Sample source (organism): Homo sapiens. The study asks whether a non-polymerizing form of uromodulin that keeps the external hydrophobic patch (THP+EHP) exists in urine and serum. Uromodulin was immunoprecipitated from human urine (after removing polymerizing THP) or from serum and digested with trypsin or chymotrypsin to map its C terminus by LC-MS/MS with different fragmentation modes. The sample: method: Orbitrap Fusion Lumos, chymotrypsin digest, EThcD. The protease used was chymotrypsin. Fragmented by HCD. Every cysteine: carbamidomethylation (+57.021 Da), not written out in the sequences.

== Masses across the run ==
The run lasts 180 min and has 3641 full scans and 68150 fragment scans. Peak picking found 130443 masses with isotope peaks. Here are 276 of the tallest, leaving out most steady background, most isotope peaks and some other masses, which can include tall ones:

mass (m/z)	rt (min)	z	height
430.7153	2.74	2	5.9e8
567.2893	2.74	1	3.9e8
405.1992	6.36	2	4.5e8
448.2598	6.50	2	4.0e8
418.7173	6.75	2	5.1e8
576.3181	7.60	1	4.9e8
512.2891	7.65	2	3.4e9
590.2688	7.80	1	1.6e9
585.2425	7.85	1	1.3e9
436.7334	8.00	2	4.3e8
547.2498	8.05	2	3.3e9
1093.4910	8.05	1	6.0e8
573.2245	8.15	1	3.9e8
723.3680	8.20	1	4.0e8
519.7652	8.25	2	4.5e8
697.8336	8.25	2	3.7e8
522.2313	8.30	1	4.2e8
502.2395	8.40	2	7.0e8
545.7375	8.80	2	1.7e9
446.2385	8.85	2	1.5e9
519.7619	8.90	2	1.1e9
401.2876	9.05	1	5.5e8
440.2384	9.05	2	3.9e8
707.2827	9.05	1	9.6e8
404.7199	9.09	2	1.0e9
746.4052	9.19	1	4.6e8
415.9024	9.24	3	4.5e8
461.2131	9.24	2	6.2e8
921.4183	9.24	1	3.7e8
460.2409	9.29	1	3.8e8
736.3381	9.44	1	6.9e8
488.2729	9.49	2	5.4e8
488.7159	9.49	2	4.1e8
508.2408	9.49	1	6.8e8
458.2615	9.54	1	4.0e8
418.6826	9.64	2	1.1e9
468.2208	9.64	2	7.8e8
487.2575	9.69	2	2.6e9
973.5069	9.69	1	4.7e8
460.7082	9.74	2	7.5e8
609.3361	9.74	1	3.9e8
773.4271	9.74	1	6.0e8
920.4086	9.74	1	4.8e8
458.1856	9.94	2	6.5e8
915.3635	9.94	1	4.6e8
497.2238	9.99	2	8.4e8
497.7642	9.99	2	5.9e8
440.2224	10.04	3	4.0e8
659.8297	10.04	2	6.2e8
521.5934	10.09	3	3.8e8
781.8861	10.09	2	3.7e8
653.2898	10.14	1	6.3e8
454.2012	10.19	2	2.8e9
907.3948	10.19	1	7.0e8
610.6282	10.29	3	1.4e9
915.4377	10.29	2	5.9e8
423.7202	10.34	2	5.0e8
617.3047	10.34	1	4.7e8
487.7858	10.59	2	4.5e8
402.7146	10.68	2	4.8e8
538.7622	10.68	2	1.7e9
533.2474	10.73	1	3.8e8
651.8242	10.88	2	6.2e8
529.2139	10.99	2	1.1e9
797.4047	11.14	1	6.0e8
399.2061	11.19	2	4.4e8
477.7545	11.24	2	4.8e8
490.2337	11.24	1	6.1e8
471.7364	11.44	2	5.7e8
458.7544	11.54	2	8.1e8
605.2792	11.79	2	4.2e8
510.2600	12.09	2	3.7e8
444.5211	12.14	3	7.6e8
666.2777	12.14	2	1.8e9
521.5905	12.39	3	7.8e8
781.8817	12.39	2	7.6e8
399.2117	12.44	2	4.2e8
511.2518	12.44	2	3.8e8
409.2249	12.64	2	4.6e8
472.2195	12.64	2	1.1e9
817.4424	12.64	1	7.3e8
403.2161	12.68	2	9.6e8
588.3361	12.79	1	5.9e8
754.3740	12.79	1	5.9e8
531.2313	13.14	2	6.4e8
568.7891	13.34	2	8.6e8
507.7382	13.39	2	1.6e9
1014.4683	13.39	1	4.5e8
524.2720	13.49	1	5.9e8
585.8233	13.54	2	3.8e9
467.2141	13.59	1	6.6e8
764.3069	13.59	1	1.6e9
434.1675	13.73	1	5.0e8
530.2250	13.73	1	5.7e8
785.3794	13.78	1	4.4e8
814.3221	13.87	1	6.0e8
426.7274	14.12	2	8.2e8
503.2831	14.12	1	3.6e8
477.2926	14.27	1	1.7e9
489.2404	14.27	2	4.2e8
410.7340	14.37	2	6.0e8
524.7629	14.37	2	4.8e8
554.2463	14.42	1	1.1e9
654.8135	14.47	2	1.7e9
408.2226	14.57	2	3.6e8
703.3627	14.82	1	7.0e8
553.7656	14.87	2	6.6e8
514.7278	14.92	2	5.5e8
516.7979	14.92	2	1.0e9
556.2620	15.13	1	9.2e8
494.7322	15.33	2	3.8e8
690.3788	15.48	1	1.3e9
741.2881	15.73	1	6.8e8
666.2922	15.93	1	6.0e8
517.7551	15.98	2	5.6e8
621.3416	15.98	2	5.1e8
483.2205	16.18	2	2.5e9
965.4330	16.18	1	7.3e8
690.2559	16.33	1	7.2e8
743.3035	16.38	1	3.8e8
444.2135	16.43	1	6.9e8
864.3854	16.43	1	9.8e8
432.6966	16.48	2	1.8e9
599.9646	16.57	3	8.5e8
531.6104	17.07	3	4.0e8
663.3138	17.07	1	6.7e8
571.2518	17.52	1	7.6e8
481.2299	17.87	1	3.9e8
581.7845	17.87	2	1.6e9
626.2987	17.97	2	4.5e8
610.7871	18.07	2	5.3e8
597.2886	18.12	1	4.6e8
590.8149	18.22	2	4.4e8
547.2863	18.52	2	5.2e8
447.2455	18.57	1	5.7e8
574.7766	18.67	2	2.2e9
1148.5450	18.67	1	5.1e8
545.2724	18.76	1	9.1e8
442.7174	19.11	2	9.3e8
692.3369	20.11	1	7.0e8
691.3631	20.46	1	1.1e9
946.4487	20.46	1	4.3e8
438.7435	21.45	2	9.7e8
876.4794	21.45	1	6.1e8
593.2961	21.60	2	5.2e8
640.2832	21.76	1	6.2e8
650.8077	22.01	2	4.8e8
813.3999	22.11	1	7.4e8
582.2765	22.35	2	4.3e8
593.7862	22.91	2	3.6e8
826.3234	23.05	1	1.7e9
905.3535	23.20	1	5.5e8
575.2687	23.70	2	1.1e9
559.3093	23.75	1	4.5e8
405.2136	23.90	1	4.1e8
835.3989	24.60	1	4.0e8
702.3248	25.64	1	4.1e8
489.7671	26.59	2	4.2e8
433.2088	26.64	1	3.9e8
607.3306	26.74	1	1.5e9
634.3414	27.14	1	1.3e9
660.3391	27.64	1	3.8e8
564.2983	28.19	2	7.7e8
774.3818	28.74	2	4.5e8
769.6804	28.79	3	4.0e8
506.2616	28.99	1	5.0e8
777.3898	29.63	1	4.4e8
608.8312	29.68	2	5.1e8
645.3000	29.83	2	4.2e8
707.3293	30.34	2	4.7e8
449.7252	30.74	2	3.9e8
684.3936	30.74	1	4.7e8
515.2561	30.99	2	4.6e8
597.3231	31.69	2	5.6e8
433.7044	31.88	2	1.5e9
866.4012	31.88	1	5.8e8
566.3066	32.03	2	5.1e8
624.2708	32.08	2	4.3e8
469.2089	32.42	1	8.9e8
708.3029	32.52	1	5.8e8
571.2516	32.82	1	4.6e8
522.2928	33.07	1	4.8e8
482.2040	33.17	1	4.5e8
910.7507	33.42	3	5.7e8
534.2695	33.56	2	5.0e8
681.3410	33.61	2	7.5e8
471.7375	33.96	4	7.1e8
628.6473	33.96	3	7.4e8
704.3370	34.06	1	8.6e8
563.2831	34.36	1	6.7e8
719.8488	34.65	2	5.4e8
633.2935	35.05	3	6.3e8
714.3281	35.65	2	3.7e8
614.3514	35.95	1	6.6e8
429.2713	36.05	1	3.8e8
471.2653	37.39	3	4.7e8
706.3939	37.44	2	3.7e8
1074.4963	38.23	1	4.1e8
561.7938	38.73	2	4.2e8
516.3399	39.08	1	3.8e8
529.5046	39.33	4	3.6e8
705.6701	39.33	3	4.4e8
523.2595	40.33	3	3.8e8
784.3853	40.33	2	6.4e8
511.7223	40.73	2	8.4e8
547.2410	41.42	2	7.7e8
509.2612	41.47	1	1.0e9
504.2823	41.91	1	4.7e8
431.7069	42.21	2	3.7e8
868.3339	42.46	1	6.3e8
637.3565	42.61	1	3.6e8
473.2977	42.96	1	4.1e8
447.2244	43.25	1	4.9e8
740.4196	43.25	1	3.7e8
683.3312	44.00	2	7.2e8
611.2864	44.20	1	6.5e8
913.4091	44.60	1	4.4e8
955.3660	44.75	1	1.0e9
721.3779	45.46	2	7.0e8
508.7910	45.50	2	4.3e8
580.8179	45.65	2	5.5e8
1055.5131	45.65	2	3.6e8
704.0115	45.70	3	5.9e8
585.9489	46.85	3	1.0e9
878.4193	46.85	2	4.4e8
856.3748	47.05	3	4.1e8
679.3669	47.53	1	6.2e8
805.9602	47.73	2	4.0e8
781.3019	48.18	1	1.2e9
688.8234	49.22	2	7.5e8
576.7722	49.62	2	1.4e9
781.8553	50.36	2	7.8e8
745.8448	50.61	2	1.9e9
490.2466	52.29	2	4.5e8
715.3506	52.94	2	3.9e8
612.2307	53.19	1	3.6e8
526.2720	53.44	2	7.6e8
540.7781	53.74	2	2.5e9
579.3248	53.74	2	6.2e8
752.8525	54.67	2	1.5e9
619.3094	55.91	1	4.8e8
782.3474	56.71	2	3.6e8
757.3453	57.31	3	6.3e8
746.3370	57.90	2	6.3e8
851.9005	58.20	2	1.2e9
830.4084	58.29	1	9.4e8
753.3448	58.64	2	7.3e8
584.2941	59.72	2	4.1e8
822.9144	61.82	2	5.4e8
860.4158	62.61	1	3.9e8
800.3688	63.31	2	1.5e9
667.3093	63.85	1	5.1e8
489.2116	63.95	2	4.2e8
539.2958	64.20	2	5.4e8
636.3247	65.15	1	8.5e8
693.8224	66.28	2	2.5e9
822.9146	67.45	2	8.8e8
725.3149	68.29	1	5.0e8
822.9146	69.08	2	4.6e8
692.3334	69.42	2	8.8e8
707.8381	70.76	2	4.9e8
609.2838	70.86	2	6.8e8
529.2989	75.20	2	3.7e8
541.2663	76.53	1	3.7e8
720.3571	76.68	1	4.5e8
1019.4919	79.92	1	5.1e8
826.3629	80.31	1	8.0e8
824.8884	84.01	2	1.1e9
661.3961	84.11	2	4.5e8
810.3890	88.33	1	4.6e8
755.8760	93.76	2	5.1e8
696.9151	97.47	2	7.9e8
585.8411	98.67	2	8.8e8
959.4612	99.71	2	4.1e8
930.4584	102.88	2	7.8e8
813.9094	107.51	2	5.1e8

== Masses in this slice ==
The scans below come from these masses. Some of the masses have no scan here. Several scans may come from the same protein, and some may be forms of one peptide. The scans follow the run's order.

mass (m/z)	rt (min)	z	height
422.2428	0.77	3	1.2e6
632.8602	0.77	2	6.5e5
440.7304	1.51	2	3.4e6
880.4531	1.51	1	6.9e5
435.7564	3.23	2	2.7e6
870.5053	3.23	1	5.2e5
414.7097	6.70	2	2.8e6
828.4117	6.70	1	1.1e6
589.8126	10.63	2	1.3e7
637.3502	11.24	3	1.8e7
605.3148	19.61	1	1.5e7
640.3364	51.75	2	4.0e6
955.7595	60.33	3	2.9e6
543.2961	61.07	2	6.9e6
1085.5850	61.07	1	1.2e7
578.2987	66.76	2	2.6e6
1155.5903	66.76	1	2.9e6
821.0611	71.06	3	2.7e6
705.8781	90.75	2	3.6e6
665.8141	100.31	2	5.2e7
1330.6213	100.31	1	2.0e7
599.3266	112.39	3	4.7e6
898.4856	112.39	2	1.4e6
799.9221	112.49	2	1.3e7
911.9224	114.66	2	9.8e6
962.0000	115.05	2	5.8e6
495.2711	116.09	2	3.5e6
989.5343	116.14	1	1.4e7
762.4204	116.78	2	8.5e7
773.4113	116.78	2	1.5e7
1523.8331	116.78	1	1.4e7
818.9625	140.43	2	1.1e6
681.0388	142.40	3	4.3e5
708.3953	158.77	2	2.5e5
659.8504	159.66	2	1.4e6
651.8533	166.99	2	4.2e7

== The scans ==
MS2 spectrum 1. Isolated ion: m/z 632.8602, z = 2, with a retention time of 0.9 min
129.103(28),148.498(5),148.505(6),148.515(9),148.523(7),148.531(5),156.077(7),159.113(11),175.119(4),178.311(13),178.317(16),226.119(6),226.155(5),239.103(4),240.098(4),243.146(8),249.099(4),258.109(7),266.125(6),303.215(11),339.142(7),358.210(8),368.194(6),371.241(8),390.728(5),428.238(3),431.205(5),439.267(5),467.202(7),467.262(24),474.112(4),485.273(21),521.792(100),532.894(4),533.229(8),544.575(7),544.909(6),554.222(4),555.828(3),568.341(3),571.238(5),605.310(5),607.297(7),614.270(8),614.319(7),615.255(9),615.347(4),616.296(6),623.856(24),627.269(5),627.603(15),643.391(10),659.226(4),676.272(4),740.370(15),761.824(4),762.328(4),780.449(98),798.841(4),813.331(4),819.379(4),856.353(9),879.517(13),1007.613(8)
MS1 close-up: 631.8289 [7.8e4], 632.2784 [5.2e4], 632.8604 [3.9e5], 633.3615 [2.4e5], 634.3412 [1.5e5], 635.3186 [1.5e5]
Marked peaks: 156.077 = y1; 780.449 = y7; 390.728 = y7²⁺; 879.517 = y8; 1007.613 = y9; 568.341 = y10²⁺; 258.109 = b2; 485.273 = b4; 240.098 = b2-H2O; 368.194 = b3-H2O; 467.262 = b4-H2O; 358.210 = a3; 623.856 = prec-H2O²⁺
Best hit: EQKVPAAKTRH
Assignment confidence: 99%
From: N-acetylmuramoyl-L-alanine amidase (PGLYRP2, Q96PD5)

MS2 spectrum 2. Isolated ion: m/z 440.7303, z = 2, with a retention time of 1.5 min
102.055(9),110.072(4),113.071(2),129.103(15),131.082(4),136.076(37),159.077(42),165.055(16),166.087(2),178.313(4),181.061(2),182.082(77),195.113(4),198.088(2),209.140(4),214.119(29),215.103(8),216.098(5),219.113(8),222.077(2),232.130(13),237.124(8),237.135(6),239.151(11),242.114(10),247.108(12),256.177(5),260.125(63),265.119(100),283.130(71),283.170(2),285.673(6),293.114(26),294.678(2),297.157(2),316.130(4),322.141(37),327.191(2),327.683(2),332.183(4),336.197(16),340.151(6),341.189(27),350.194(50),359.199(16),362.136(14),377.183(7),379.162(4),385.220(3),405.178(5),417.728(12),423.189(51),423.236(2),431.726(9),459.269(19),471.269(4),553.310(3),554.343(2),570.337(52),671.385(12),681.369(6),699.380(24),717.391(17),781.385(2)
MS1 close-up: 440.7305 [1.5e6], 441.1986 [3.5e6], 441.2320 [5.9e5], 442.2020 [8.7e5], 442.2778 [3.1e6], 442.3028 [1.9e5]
Marked peaks: 182.082 = y1; 781.385 = y6; 256.177 = b2; 385.220 = b3; 570.337 = b5; 285.673 = b5²⁺; 699.380 = b6; 350.194 = b6²⁺; 293.114 = y2-H2O; 239.151 = b2-NH3; 553.310 = b5-NH3; 681.369 = b6-H2O; 341.189 = b6-H2O²⁺; 671.385 = a6; 431.726 = prec-H2O²⁺; 471.269 = int REGK; 102.055 = imm E; 136.076 = imm Y
Best hit: VREGKEY
Assignment confidence: 99%
From: N-acetylmuramoyl-L-alanine amidase (PGLYRP2, Q96PD5)

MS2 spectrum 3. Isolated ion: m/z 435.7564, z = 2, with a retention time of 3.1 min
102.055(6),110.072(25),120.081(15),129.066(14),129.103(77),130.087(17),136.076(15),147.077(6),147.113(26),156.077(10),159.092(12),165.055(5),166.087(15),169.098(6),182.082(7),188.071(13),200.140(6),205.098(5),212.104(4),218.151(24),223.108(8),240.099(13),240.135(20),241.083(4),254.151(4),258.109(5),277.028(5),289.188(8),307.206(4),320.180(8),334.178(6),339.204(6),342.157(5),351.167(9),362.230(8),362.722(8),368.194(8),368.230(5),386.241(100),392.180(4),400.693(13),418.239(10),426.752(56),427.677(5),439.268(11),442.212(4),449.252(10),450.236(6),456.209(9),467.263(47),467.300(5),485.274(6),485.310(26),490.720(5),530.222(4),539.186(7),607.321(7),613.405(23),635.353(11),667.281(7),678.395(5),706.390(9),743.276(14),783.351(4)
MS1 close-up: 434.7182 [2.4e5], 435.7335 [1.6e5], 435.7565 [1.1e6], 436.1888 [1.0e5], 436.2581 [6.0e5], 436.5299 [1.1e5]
Against scan 1, this peptide measures about 394.21 Da lighter. Shared peaks include scan 1's b2 and b4. Shifted by that mass: scan 1's y7 to 386.241 (y4 here), y8 to 485.310 (y5 here), y9 to 613.405 (y6 here).
Marked peaks: 147.113 = y1; 218.151 = y2; 289.188 = y3; 386.241 = y4; 485.310 = y5; 613.405 = y6; 307.206 = y6²⁺; 258.109 = b2; 485.274 = b4; 129.103 = y1-H2O; 130.087 = y1-NH3; 200.140 = y2-H2O; 368.230 = y4-H2O; 362.722 = y7-NH3²⁺; 240.099 = b2-H2O; 241.083 = b2-NH3; 368.194 = b3-H2O; 467.263 = b4-H2O; 635.353 = b6-H2O; 706.390 = b7-H2O; 102.055 = a1; 426.752 = prec-H2O²⁺; 169.098 = int PA; 240.135 = int PAA; 339.204 = int VPAA
Best hit: EQKVPAAK
Assignment confidence: 99%
From: N-acetylmuramoyl-L-alanine amidase (PGLYRP2, Q96PD5)

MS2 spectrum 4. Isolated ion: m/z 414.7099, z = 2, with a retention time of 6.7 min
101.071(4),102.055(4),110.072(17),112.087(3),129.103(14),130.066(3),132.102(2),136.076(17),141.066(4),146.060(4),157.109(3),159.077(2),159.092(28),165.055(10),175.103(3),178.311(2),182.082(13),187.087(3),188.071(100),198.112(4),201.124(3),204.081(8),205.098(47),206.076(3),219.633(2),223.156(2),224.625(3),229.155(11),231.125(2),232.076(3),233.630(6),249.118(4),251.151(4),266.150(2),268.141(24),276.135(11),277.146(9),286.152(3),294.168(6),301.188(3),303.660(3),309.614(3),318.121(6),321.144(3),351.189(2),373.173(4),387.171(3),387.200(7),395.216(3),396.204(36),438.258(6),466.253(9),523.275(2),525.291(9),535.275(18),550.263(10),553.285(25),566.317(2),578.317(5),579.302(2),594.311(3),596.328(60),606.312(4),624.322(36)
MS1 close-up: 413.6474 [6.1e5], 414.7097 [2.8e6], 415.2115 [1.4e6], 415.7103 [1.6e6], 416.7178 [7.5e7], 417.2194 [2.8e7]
Marked peaks: 205.098 = y1; 276.135 = y2; 294.168 = b2; 395.216 = b3; 466.253 = b4; 233.630 = b4²⁺; 553.285 = b5; 277.146 = b5²⁺; 624.322 = b6; 187.087 = y1-H2O; 224.625 = b4-H2O²⁺; 535.275 = b5-H2O; 268.141 = b5-H2O²⁺; 606.312 = b6-H2O; 303.660 = b6-H2O²⁺; 438.258 = a4; 525.291 = a5; 596.328 = a6; 110.072 = imm H; 112.087 = imm R-NH3; 159.092 = imm W
Best hit: RHTASAW
Assignment confidence: 99%
From: N-acetylmuramoyl-L-alanine amidase (PGLYRP2, Q96PD5)

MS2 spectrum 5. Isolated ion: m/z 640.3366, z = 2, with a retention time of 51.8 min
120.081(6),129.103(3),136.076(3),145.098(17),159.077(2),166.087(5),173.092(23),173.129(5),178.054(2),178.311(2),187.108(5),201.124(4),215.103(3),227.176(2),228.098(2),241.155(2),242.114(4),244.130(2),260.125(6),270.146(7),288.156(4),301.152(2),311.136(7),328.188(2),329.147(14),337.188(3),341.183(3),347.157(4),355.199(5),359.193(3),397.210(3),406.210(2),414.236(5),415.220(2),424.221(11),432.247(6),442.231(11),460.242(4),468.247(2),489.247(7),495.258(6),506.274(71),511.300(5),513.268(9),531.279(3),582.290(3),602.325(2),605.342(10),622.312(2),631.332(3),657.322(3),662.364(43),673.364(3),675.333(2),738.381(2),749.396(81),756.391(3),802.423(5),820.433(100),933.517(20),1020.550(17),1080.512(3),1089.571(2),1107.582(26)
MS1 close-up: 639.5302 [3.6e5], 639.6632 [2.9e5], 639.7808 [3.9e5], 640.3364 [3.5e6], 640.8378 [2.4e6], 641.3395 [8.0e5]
Marked peaks: 166.087 = y1; 506.274 = y4; 605.342 = y5; 662.364 = y6; 749.396 = y7; 820.433 = y8; 933.517 = y9; 1020.550 = y10; 1107.582 = y11; 173.092 = b2; 260.125 = b3; 347.157 = b4; 460.242 = b5; 531.279 = b6; 675.333 = b8; 489.247 = y4-NH3; 802.423 = y8-H2O; 1089.571 = y11-H2O; 242.114 = b3-H2O; 329.147 = b4-H2O; 442.231 = b5-H2O; 513.268 = b6-H2O; 657.322 = b8-H2O; 756.391 = b9-H2O; 145.098 = a2; 432.247 = a5; 631.332 = prec-H2O²⁺; 159.077 = int AS; 173.129 = int SL-CO; 201.124 = int SL; 244.130 = int SGV; 270.146 = int SSL-H2O; 288.156 = int SSL; 341.183 = int SGVP; 359.193 = int ASSL; 120.081 = imm F
Best hit: TASSLASGVPSRF
Assignment confidence: 99%

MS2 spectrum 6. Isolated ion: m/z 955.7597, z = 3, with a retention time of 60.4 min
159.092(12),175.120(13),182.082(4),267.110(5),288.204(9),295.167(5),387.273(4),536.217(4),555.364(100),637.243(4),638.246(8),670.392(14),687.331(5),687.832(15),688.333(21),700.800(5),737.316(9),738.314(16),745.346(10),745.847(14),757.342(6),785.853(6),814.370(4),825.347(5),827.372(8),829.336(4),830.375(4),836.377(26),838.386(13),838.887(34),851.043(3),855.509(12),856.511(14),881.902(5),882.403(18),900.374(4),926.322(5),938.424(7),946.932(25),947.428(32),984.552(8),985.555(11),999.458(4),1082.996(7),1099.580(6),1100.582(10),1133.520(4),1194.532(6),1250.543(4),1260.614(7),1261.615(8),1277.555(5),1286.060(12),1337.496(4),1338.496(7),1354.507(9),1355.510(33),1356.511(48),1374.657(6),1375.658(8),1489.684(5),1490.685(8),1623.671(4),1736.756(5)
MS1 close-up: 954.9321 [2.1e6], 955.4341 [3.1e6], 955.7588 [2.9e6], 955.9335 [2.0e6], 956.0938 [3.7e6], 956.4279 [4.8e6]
Marked peaks: 182.082 = y1; 295.167 = y2; 1194.532 = y11; 267.110 = b2; 700.800 = b13²⁺; 757.342 = b14²⁺; 785.853 = b15²⁺; 836.377 = b16²⁺; 999.458 = b19²⁺; 1250.543 = b24²⁺; 1286.060 = b25²⁺; 536.217 = b5-H2O; 827.372 = b16-H2O²⁺
Best hit: HEASEDCISRGGTLGTPQTGSENDALY
Assignment confidence: 90%
From: Tetranectin (CLEC3B, P05452)

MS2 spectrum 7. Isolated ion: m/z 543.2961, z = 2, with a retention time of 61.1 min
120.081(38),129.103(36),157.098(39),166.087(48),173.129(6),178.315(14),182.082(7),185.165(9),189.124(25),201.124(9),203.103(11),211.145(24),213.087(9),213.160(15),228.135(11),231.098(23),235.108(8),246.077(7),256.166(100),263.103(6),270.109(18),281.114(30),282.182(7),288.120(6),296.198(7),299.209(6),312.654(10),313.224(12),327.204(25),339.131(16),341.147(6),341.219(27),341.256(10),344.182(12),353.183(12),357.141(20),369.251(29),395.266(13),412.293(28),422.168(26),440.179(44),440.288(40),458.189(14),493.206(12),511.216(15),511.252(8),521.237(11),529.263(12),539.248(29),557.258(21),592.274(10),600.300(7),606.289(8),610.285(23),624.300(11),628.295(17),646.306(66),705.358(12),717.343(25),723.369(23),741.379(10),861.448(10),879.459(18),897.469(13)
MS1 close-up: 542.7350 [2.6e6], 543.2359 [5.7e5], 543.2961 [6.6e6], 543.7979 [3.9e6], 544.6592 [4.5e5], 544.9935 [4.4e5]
Marked peaks: 189.124 = y2; 646.306 = y7; 717.343 = y8; 157.098 = b2; 256.166 = b3; 369.251 = b4; 440.288 = b5; 897.469 = b10; 628.295 = y7-H2O; 879.459 = b10-H2O; 129.103 = a2; 341.256 = a4; 412.293 = a5; 270.109 = int PDG; 282.182 = int LAP; 341.147 = int APDG; 357.141 = int PDGS; 458.189 = int PDGST; 557.258 = int PDGSTV
Best hit: GVVLAPDGSTVA
Assignment confidence: 90%
From: N-acetylmuramoyl-L-alanine amidase (PGLYRP2, Q96PD5)

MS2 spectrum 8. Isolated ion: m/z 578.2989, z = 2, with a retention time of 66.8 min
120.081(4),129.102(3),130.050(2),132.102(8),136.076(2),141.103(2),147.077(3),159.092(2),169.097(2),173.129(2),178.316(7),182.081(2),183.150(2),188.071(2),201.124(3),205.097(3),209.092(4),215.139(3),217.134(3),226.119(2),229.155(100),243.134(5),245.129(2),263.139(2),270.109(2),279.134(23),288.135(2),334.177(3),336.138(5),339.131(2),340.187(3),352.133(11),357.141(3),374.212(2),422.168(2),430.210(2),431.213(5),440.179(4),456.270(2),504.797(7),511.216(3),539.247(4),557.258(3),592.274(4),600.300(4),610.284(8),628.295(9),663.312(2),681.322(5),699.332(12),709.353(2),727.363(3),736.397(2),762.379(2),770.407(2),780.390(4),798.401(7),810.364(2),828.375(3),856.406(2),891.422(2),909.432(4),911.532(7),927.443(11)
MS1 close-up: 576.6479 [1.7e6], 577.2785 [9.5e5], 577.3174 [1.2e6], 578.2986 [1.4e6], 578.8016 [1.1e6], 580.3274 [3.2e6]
Marked peaks: 132.102 = y1; 229.155 = y2; 169.097 = b2; 628.295 = b7; 699.332 = b8; 798.401 = b9; 927.443 = b10; 340.187 = y3-H2O; 511.216 = b6-H2O; 610.284 = b7-H2O; 681.322 = b8-H2O; 780.390 = b9-H2O; 909.432 = b10-H2O; 141.103 = a2; 600.300 = a7; 770.407 = a9; 173.129 = int TV-CO; 201.124 = int TV; 270.109 = int PDG; 357.141 = int PDGS; 557.258 = int PDGSTV
Best hit: APDGSTVAVEPL
Assignment confidence: 99%
From: N-acetylmuramoyl-L-alanine amidase (PGLYRP2, Q96PD5)

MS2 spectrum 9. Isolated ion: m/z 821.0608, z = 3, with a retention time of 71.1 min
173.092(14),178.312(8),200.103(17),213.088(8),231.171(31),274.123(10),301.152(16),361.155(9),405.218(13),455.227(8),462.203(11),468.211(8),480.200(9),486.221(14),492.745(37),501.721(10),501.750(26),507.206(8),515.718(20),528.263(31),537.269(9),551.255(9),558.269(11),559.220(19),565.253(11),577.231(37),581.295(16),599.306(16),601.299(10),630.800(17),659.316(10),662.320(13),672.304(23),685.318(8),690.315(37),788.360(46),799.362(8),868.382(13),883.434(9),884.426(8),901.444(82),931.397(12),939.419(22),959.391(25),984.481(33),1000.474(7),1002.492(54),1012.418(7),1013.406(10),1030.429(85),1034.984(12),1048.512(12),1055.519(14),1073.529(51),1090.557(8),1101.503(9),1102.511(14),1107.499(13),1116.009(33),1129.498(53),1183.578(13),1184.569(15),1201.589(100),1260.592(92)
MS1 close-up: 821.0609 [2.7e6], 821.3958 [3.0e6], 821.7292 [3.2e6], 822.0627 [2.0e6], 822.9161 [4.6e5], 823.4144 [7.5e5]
Marked peaks: 231.171 = y2; 1048.512 = y10; 1260.592 = y12; 630.800 = y12²⁺; 558.269 = b4; 659.316 = b5; 788.360 = b6; 901.444 = b7; 1002.492 = b8; 501.750 = b8²⁺; 1073.529 = b9; 537.269 = b9²⁺; 1201.589 = b10; 601.299 = b10²⁺; 1000.474 = b18²⁺; 1116.009 = b20²⁺; 1101.503 = y20-NH3²⁺; 883.434 = b7-H2O; 884.426 = b7-NH3; 984.481 = b8-H2O; 492.745 = b8-H2O²⁺; 1055.519 = b9-H2O; 528.263 = b9-H2O²⁺; 1183.578 = b10-H2O; 1184.569 = b10-NH3; 1107.499 = b20-NH3²⁺; 173.092 = int TA; 200.103 = int AQ; 213.088 = int PD; 301.152 = int TAQ; 455.227 = int PDGGK
Best hit: KNWETEITAQPDGGKTENCAVL
Assignment confidence: 90%
From: Tetranectin (CLEC3B, P05452)

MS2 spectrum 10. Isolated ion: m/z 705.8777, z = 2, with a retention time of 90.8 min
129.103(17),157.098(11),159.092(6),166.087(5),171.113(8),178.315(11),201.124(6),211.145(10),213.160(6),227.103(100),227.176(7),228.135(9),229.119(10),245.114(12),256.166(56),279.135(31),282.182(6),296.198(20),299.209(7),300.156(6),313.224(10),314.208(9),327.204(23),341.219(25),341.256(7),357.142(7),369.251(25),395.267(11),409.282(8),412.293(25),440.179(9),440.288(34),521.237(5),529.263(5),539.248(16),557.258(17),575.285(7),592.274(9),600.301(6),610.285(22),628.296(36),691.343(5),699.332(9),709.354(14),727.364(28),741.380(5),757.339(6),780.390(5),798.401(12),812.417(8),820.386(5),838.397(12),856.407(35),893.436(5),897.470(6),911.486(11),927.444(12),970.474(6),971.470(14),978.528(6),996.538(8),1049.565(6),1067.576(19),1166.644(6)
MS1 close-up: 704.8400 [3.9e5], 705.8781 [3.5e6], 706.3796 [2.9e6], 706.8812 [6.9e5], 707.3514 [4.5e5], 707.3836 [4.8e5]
Against scan 7, this peptide measures about 325.16 Da heavier. The peaks in common include scan 7's b2, b3, b4, b5 and b10. Moved by the same mass: scan 7's y7 to 971.470 (y10 here).
Marked peaks: 245.114 = y2; 971.470 = y10; 157.098 = b2; 256.166 = b3; 369.251 = b4; 440.288 = b5; 897.470 = b10; 996.538 = b11; 1067.576 = b12; 1166.644 = b13; 227.103 = y2-H2O; 741.380 = y8-H2O; 856.407 = y9-H2O; 978.528 = b11-H2O; 1049.565 = b12-H2O; 129.103 = a2; 341.256 = a4; 412.293 = a5; 282.182 = int LAP; 300.156 = int AVE; 357.142 = int PDGS; 557.258 = int PDGSTV
Best hit: GVVLAPDGSTVAVEP
Assignment confidence: 99%
From: N-acetylmuramoyl-L-alanine amidase (PGLYRP2, Q96PD5)

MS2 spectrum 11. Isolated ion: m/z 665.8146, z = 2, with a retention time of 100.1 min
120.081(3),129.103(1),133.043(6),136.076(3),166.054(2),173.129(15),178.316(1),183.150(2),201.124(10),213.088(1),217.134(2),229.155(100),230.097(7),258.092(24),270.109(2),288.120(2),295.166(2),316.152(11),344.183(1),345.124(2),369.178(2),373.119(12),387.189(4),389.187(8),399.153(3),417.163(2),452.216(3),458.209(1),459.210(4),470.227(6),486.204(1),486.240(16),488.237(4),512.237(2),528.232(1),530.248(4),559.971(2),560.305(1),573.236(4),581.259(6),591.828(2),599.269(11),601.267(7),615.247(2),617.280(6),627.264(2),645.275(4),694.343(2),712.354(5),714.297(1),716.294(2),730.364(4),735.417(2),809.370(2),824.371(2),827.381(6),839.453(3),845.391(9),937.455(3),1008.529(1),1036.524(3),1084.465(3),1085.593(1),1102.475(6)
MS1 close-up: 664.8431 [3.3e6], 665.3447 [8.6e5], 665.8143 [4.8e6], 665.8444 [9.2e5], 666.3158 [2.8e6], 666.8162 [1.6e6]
Marked peaks: 229.155 = y2; 389.187 = y3; 486.240 = y4; 601.267 = y5; 201.124 = b2; 316.152 = b3; 387.189 = b4; 488.237 = b5; 617.280 = b6; 730.364 = b7; 845.391 = b8; 1102.475 = b10; 369.178 = b4-H2O; 470.227 = b5-H2O; 599.269 = b6-H2O; 712.354 = b7-H2O; 827.381 = b8-H2O; 1084.465 = b10-H2O; 173.129 = a2; 213.088 = int DP; 230.097 = int PC-CO; 258.092 = int PC; 270.109 = int N(+0.98)AT-H2O; 288.120 = int N(+0.98)AT; 344.183 = int TEL; 373.119 = int DPC; 417.163 = int N(+0.98)ATE; 459.210 = int TELD; 486.204 = int LDPC; 133.043 = imm C(cam)
Best hit: SLN(+0.98)ATELDPCPL
Assignment confidence: 99%
From: N-acetylmuramoyl-L-alanine amidase (PGLYRP2, Q96PD5)

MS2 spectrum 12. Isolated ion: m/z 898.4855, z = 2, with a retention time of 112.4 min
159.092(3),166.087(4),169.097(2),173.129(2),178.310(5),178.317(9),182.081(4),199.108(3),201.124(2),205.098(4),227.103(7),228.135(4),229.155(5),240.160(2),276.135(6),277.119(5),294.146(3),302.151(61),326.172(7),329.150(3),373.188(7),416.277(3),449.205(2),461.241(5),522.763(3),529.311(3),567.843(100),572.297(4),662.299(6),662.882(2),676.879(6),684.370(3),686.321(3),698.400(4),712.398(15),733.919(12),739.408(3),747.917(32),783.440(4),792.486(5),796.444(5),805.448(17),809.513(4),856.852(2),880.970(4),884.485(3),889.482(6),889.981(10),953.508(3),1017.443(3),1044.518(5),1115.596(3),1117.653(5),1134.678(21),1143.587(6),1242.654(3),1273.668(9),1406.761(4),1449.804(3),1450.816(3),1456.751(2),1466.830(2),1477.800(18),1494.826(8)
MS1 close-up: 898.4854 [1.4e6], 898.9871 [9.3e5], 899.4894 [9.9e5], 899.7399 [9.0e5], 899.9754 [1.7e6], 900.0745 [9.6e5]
Marked peaks: 205.098 = y1; 302.151 = y2; 373.188 = y3; 662.299 = y6; 809.513 = b7; 1134.678 = b10; 567.843 = b10²⁺; 676.879 = b12²⁺; 712.398 = b13²⁺; 1494.826 = b14; 747.917 = b14²⁺; 796.444 = b15²⁺; 792.486 = b7-NH3; 1117.653 = b10-NH3; 1406.761 = b13-NH3; 1477.800 = b14-NH3; 739.408 = b14-NH3²⁺; 1466.830 = a14; 889.482 = prec-H2O²⁺; 889.981 = prec-NH3²⁺; 169.097 = int AP; 228.135 = int IN; 326.172 = int PLD; 159.092 = imm W
Best hit: GRRVINLPLDSMAAPW
Assignment confidence: 90%
From: N-acetylmuramoyl-L-alanine amidase (PGLYRP2, Q96PD5)

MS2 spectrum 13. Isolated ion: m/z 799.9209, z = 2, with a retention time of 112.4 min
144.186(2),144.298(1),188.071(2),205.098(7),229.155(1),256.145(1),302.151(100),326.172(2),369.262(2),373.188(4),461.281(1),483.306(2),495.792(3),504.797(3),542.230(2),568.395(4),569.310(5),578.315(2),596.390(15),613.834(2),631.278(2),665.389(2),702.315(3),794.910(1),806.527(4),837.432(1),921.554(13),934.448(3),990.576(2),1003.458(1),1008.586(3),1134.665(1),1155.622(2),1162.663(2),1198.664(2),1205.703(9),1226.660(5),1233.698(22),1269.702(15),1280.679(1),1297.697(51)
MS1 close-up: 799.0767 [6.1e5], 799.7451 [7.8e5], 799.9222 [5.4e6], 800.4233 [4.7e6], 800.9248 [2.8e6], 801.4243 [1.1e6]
Relative to scan 12, this peptide measures about 197.13 Da lighter. Shared peaks include that scan's y1, y2 and y3. Moved by the same mass, divided by the ion's charge: that scan's b12²⁺ to 578.315 (b10²⁺ here), b13²⁺ to 613.834 (b11²⁺ here), b14 to 1297.697 (b12 here).
Marked peaks: 205.098 = y1; 302.151 = y2; 373.188 = y3; 1003.458 = y9; 369.262 = b3; 483.306 = b4; 596.390 = b5; 806.527 = b7; 921.554 = b8; 461.281 = b8²⁺; 1008.586 = b9; 504.797 = b9²⁺; 1155.622 = b10; 578.315 = b10²⁺; 1226.660 = b11; 613.834 = b11²⁺; 1297.697 = b12; 990.576 = b9-H2O; 495.792 = b9-H2O²⁺; 569.310 = b10-H2O²⁺; 1162.663 = b11-CH4SO; 1233.698 = b12-CH4SO; 1280.679 = b12-NH3; 568.395 = a5; 1198.664 = a11; 1269.702 = a12; 326.172 = int PLD; 631.278 = int PLDSM(+15.99)A
Best hit: RVINLPLDSM(+15.99)AAPW
Assignment confidence: 99%
From: N-acetylmuramoyl-L-alanine amidase (PGLYRP2, Q96PD5)

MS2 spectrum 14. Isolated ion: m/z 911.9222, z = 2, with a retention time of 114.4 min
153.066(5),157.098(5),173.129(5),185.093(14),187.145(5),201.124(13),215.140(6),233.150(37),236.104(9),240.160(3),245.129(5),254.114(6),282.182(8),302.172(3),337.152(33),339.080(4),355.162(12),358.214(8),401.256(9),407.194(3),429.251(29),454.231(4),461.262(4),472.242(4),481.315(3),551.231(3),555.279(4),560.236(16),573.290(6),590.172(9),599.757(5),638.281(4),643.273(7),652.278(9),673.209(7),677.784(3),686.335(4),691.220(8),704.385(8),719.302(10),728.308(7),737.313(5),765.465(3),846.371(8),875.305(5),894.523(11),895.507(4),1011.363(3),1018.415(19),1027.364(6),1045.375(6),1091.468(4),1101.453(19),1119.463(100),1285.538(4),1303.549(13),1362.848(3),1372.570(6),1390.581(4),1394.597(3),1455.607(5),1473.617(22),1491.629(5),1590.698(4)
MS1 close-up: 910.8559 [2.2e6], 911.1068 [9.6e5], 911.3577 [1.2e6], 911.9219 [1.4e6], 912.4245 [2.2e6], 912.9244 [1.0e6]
Marked peaks: 233.150 = y2; 704.385 = y7; 1394.597 = y13; 245.129 = b2; 358.214 = b3; 429.251 = b4; 686.335 = b6; 846.371 = b7; 1018.415 = b9; 1119.463 = b10; 1303.549 = b12; 1390.581 = b13; 1491.629 = b14; 1590.698 = b15; 215.140 = y2-H2O; 1101.453 = b10-H2O; 1285.538 = b12-H2O; 1372.570 = b13-H2O; 1473.617 = b14-H2O; 401.256 = a4; 1091.468 = a10; 157.098 = int PS-CO; 173.129 = int TV-CO; 185.093 = int PS; 201.124 = int TV; 282.182 = int PLA; 302.172 = int TVT; 472.242 = int PSSTV; 573.290 = int PSSTVT; 590.172 = int PCCGD; 691.220 = int PCCGDT
Best hit: FPLAPCCGDTPSSTVTL
Assignment confidence: 80%
Competing matches: PFLAPCCGDTPSSTVTL 15%
The peaks leave doubt about the order of one residue pair.

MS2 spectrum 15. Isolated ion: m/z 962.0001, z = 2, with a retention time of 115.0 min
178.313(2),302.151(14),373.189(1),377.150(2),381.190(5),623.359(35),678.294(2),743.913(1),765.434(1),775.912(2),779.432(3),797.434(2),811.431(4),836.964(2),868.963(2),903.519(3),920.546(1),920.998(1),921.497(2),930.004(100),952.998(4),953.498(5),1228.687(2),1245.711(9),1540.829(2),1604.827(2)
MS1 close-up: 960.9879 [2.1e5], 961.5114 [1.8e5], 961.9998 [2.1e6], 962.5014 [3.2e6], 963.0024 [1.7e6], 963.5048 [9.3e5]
Against scan 13, this peptide measures about 324.16 Da heavier. Recurring here: scan 13's y2 and y3. Moved by the same mass, divided by the ion's charge: scan 13's b5 to 920.546 (b8 here), b8 to 1245.711 (b11 here), b8²⁺ to 623.359 (b11²⁺ here), b11²⁺ to 775.912 (b14²⁺ here).
Marked peaks: 302.151 = y2; 373.189 = y3; 678.294 = y6; 920.546 = b8; 1245.711 = b11; 623.359 = b11²⁺; 775.912 = b14²⁺; 811.431 = b15²⁺; 868.963 = y15-H2O²⁺; 903.519 = b8-NH3; 1228.687 = b11-NH3; 1604.827 = b15-NH3; 930.004 = prec-CH4SO²⁺; 952.998 = prec-H2O²⁺; 953.498 = prec-NH3²⁺; 377.150 = int SM(+15.99)AA
Best hit: (-17.03)-QGRRVINLPLDSM(+15.99)AAPW
Assignment confidence: 90%
From: N-acetylmuramoyl-L-alanine amidase (PGLYRP2, Q96PD5)

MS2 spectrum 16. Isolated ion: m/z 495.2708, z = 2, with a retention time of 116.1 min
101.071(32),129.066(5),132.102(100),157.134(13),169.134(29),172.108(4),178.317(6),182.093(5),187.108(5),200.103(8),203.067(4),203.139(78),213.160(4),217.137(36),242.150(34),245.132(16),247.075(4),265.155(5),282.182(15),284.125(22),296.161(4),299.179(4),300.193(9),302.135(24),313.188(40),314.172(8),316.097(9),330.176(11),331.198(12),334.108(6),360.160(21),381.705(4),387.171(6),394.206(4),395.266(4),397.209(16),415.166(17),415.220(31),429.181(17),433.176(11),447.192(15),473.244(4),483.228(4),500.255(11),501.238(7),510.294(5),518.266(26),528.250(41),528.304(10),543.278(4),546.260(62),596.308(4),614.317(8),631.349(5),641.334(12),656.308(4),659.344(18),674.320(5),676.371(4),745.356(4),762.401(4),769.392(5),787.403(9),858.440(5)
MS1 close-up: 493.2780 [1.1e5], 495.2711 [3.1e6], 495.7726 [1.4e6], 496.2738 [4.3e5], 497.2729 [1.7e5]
Marked peaks: 132.102 = y1; 203.139 = y2; 331.198 = y3; 245.132 = b2; 360.160 = b3; 447.192 = b4; 546.260 = b5; 659.344 = b6; 787.403 = b7; 858.440 = b8; 313.188 = y3-H2O; 314.172 = y3-NH3; 429.181 = b4-H2O; 528.250 = b5-H2O; 641.334 = b6-H2O; 769.392 = b7-H2O; 217.137 = a2; 518.266 = a5; 631.349 = a6; 172.108 = int QA-CO; 187.108 = int SV; 200.103 = int QA; 203.067 = int DS; 213.160 = int VI; 242.150 = int IQ; 247.075 = int MD; 282.182 = int SVI-H2O; 284.125 = int DSV-H2O; 300.193 = int SVI; 302.135 = int DSV; 316.097 = int MDS-H2O; 334.108 = int MDS; 415.220 = int DSVI; 433.176 = int MDSV; 101.071 = imm Q
Best hit: LMDSVIQAL
Assignment confidence: 99%
From: N-acetylmuramoyl-L-alanine amidase (PGLYRP2, Q96PD5)

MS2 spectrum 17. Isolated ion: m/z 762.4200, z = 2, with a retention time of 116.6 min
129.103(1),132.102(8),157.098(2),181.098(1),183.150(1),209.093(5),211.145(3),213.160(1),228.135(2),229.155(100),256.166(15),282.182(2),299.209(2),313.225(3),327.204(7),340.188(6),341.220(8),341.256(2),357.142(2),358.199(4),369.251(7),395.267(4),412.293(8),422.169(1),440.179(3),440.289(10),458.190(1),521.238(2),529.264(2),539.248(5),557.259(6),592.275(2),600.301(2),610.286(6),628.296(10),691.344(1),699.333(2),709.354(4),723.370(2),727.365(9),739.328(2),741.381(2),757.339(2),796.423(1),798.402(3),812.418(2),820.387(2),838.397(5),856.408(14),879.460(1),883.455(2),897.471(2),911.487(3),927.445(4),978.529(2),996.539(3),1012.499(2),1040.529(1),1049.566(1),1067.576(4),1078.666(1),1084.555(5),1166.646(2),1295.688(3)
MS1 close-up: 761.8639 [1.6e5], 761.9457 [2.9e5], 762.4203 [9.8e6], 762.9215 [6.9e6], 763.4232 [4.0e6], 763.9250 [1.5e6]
Compared with scan 10, the neutral mass is about 113.08 Da heavier. Recurring here: scan 10's b2, b3, b4, b5, b10, b11, b12 and b13. Moved by the same mass: scan 10's y2 to 358.199 (y3 here), y10 to 1084.555 (y11 here).
Marked peaks: 132.102 = y1; 229.155 = y2; 358.199 = y3; 1084.555 = y11; 157.098 = b2; 256.166 = b3; 369.251 = b4; 440.289 = b5; 796.423 = b9; 897.471 = b10; 996.539 = b11; 1067.576 = b12; 1166.646 = b13; 1295.688 = b14; 211.145 = y2-H2O; 340.188 = y3-H2O; 879.460 = b10-H2O; 978.529 = b11-H2O; 1049.566 = b12-H2O; 129.103 = a2; 341.256 = a4; 412.293 = a5; 213.160 = int VL; 282.182 = int LAP; 357.142 = int PDGS; 458.190 = int PDGST; 557.259 = int PDGSTV
Best hit: GVVLAPDGSTVAVEPL
Assignment confidence: 99%
From: N-acetylmuramoyl-L-alanine amidase (PGLYRP2, Q96PD5)

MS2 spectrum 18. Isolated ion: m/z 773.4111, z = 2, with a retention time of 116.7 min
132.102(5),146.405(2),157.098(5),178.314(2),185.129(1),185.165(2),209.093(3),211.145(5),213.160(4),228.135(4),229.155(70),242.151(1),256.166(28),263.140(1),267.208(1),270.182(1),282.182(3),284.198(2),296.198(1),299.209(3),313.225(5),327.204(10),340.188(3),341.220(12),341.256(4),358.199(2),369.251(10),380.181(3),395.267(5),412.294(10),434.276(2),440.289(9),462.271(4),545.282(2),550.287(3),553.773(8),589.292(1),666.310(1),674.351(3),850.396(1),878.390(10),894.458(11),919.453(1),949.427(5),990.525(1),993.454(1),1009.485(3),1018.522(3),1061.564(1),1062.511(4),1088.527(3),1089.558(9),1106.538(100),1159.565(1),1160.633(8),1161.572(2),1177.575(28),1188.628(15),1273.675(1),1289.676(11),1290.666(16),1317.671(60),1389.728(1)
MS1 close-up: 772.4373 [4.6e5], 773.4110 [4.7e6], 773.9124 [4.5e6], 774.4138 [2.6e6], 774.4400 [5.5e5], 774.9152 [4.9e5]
Marked peaks: none made
Best hit: no confident match

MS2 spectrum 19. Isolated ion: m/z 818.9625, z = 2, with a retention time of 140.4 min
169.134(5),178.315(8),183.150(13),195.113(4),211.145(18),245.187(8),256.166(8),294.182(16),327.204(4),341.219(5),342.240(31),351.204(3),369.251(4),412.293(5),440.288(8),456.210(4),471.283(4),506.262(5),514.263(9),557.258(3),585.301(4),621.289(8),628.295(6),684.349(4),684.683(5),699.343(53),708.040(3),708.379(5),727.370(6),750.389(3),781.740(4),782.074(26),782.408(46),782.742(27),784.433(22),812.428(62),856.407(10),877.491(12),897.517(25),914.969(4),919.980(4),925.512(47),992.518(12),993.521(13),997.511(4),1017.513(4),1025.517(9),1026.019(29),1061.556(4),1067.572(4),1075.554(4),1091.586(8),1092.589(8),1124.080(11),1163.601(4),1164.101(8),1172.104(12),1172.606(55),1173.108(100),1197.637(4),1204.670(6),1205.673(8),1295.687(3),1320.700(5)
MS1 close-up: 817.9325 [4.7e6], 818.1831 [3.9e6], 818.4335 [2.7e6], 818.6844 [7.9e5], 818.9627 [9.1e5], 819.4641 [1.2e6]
Against scan 17, the neutral mass is about 113.09 Da heavier. Shared peaks include scan 17's b3, b4, b5, b12 and b14. Moved by the same mass: that scan's y1 to 245.187 (y2 here), y2 to 342.240 (y3 here), y3 to 471.283 (y4 here), y11 to 1197.637 (y12 here).
Marked peaks: 245.187 = y2; 342.240 = y3; 471.283 = y4; 1197.637 = y12; 256.166 = b3; 369.251 = b4; 440.288 = b5; 1067.572 = b12; 1295.687 = b14; 412.293 = a5
Best hit: GVVLAPDGSTVAVEPLL
Assignment confidence: 90%
From: N-acetylmuramoyl-L-alanine amidase (PGLYRP2, Q96PD5)
Probably co-isolated: RIEDANLIPPVPDDKFQDLVDAVRAEKGF, charge 4, m/z 817.68; its peaks: 351.204 = y3; 514.263 = b4; 585.301 = b5; 699.343 = b6; 812.428 = b7; 877.491 = y8; 925.512 = b8; 992.518 = y9; 1091.586 = y10; 1204.670 = y11

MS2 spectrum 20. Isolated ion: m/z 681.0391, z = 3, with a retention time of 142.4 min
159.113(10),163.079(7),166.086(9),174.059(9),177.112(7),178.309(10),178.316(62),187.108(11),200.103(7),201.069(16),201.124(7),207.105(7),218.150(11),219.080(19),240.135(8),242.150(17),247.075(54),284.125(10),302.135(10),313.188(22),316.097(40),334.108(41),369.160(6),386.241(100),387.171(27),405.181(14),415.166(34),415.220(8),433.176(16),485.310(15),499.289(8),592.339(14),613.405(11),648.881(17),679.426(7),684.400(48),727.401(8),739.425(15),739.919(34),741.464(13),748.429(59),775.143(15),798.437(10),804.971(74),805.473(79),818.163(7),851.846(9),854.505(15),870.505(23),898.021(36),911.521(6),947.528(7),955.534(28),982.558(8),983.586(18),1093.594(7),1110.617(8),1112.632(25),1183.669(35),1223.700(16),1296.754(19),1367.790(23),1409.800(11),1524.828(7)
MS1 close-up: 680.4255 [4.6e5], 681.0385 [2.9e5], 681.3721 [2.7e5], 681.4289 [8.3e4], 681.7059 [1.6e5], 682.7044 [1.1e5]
Compared with scan 3, this peptide measures about 1170.60 Da heavier. Recurring here: scan 3's y2, y4, y5 and y6.
Marked peaks: 218.150 = y2; 386.241 = y4; 485.310 = y5; 613.405 = y6; 741.464 = y7; 870.505 = y8; 983.586 = y9; 1112.632 = y10; 1183.669 = y11; 592.339 = y11²⁺; 1296.754 = y12; 648.881 = y12²⁺; 1367.790 = y13; 684.400 = y13²⁺; 748.429 = y14²⁺; 804.971 = y15²⁺; 854.505 = y16²⁺; 898.021 = y17²⁺; 955.534 = y18²⁺; 247.075 = b2; 334.108 = b3; 433.176 = b4; 201.124 = y2-NH3; 739.425 = y14-H2O²⁺; 739.919 = y14-NH3²⁺; 316.097 = b3-H2O; 415.166 = b4-H2O; 219.080 = a2; 405.181 = a4; 159.113 = int SV-CO; 187.108 = int SV; 200.103 = int QA; 240.135 = int PAA; 242.150 = int IQ; 284.125 = int DSV-H2O; 302.135 = int DSV; 313.188 = int IQA; 415.220 = int DSVI; 499.289 = int LEQK; 805.473 = y15²⁺ 13C
Best hit: MDSVIQALAELEQKVPAAK
Assignment confidence: 99%
From: N-acetylmuramoyl-L-alanine amidase (PGLYRP2, Q96PD5)

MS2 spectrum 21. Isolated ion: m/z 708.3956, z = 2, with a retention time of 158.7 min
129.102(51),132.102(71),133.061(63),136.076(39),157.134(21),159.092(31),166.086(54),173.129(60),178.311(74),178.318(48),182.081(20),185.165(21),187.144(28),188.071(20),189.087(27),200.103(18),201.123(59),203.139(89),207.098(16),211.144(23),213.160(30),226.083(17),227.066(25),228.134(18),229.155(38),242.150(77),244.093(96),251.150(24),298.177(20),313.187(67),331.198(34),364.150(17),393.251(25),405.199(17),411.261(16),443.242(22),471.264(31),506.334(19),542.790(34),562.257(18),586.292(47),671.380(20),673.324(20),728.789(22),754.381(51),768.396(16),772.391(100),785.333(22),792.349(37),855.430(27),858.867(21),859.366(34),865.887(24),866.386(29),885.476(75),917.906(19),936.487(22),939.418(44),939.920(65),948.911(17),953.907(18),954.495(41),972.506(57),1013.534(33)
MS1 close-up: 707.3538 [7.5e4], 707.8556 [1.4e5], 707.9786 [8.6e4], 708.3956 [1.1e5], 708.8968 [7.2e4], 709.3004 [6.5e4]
Relative to scan 16, this peptide measures about 426.25 Da heavier. Recurring here: that scan's y1, y2 and y3. Moved by the same mass: that scan's b2 to 671.380 (b6 here), b5 to 972.506 (b9 here).
Marked peaks: 132.102 = y1; 203.139 = y2; 331.198 = y3; 201.123 = b2; 298.177 = b3; 411.261 = b4; 671.380 = b6; 972.506 = b9; 313.187 = y3-H2O; 393.251 = b4-H2O; 506.334 = b5-H2O; 768.396 = b7-H2O; 855.430 = b8-H2O; 954.495 = b9-H2O; 173.129 = a2; 471.264 = int PLLM(+15.99); 586.292 = int PLLM(+15.99)D; 673.324 = int PLLM(+15.99)DS
Best hit: SLPLLM(+15.99)DSVIQAL
Assignment confidence: 99%
From: N-acetylmuramoyl-L-alanine amidase (PGLYRP2, Q96PD5)

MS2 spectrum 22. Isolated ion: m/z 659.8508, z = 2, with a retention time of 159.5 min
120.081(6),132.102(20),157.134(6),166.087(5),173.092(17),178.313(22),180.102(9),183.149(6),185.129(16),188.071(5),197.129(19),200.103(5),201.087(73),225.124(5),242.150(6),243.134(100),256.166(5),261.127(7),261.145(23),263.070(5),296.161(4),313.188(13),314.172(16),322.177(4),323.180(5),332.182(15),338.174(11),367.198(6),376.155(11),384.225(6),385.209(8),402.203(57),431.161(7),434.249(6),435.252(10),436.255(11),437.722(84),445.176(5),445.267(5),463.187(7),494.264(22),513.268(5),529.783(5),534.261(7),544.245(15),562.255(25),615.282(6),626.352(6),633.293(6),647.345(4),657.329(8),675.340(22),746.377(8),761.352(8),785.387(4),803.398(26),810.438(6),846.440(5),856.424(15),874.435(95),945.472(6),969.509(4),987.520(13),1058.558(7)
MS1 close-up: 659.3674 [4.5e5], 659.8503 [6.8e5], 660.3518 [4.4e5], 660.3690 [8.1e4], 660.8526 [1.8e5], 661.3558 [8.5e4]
Marked peaks: 132.102 = y1; 261.145 = y2; 332.182 = y3; 445.267 = y4; 261.127 = b2; 376.155 = b3; 463.187 = b4; 562.255 = b5; 675.340 = b6; 803.398 = b7; 874.435 = b8; 987.520 = b9; 1058.558 = b10; 243.134 = y2-H2O; 314.172 = y3-H2O; 626.352 = y6-H2O; 197.129 = b2-CH4SO; 445.176 = b4-H2O; 544.245 = b5-H2O; 657.329 = b6-H2O; 785.387 = b7-H2O; 810.438 = b8-CH4SO; 856.424 = b8-H2O; 969.509 = b9-H2O; 534.261 = a5; 647.345 = a6; 846.440 = a8; 157.134 = int AL-CO; 173.092 = int AE-CO; 185.129 = int AL; 200.103 = int QA; 201.087 = int AE; 242.150 = int IQ; 256.166 = int ALA; 263.070 = int M(+15.99)D; 313.188 = int IQA; 384.225 = int QALA; 385.209 = int ALAE
Best hit: LM(+15.99)DSVIQALAEL
Assignment confidence: 99%
From: N-acetylmuramoyl-L-alanine amidase (PGLYRP2, Q96PD5)

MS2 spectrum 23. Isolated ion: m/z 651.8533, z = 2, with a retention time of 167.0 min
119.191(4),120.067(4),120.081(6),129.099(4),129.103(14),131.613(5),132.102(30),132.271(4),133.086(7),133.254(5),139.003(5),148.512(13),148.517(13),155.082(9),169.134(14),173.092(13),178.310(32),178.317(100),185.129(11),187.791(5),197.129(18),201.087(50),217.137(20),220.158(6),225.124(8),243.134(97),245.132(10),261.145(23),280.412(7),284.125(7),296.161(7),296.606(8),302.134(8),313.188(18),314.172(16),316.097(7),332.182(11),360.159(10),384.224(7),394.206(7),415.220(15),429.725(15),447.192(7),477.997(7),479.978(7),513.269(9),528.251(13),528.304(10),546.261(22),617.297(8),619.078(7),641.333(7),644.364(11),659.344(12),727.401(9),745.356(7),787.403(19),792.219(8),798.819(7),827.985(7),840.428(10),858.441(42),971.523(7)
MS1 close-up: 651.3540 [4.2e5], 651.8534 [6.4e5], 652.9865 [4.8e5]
Compared with scan 22, the neutral mass is about 16.00 Da lighter. The peaks in common include scan 22's y1, y2 and y3. Moved by the same mass: scan 22's b2 to 245.132, b3 to 360.159, b4 to 447.192, b5 to 546.261, b6 to 659.344.
Marked peaks: 132.102 = y1; 261.145 = y2; 332.182 = y3; 644.364 = y6; 245.132 = b2; 360.159 = b3; 447.192 = b4; 546.261 = b5; 659.344 = b6; 787.403 = b7; 858.441 = b8; 971.523 = b9; 243.134 = y2-H2O; 314.172 = y3-H2O; 528.251 = b5-H2O; 641.333 = b6-H2O; 840.428 = b8-H2O; 217.137 = a2; 173.092 = int AE-CO; 185.129 = int AL; 201.087 = int AE; 284.125 = int DSV-H2O; 302.134 = int DSV; 313.188 = int IQA; 384.224 = int QALA; 415.220 = int DSVI
Best hit: LMDSVIQALAEL
Assignment confidence: 99%
From: N-acetylmuramoyl-L-alanine amidase (PGLYRP2, Q96PD5)

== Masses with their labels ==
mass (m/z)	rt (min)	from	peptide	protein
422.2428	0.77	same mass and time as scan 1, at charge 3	EQKVPAAKTRH	PGLYRP2
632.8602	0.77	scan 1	EQKVPAAKTRH	PGLYRP2
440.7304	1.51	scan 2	VREGKEY	PGLYRP2
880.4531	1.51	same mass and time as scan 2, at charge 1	VREGKEY	PGLYRP2
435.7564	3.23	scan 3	EQKVPAAK	PGLYRP2
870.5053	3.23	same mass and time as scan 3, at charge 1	EQKVPAAK	PGLYRP2
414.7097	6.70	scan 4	RHTASAW	PGLYRP2
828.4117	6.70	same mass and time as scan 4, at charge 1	RHTASAW	PGLYRP2
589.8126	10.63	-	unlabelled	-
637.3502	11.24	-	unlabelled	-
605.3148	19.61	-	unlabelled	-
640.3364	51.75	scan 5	TASSLASGVPSRF	-
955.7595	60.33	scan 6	HEASEDCISRGGTLGTPQTGSENDALY	CLEC3B
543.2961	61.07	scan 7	GVVLAPDGSTVA	PGLYRP2
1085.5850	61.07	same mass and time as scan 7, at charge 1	GVVLAPDGSTVA	PGLYRP2
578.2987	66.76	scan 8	APDGSTVAVEPL	PGLYRP2
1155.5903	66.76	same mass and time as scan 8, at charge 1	APDGSTVAVEPL	PGLYRP2
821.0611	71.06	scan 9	KNWETEITAQPDGGKTENCAVL	CLEC3B
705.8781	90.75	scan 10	GVVLAPDGSTVAVEP	PGLYRP2
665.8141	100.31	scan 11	SLN(+0.98)ATELDPCPL	PGLYRP2
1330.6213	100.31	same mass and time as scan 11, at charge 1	SLN(+0.98)ATELDPCPL	PGLYRP2
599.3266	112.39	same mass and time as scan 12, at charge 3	GRRVINLPLDSMAAPW	PGLYRP2
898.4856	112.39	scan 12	GRRVINLPLDSMAAPW	PGLYRP2
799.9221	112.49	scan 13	RVINLPLDSM(+15.99)AAPW	PGLYRP2
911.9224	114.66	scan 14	FPLAPCCGDTPSSTVTL (uncertain)	-
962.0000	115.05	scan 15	(-17.03)-QGRRVINLPLDSM(+15.99)AAPW	PGLYRP2
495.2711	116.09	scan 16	LMDSVIQAL	PGLYRP2
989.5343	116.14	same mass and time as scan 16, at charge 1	LMDSVIQAL	PGLYRP2
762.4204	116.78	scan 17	GVVLAPDGSTVAVEPL	PGLYRP2
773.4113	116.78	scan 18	unlabelled	-
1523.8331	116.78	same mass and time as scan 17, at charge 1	GVVLAPDGSTVAVEPL	PGLYRP2
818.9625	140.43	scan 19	GVVLAPDGSTVAVEPLL	PGLYRP2
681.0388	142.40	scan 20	MDSVIQALAELEQKVPAAK	PGLYRP2
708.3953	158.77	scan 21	SLPLLM(+15.99)DSVIQAL	PGLYRP2
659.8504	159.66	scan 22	LM(+15.99)DSVIQALAEL	PGLYRP2
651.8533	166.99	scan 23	LMDSVIQALAEL	PGLYRP2

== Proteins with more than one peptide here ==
- Scans 1, 2, 3, 4, 7, 8, 10, 11, 12, 13, 15, 16, 17, 19, 20, 21, 22 and 23: 17 peptides of N-acetylmuramoyl-L-alanine amidase (PGLYRP2, Q96PD5). These scans cover residues 22-53, 75-86, 102-125 and 133-149 of its 576 residues.
- Scans 6 and 9: 2 peptides of Tetranectin (CLEC3B, P05452). These scans cover residues 92-118 and 155-176 of its 202 residues.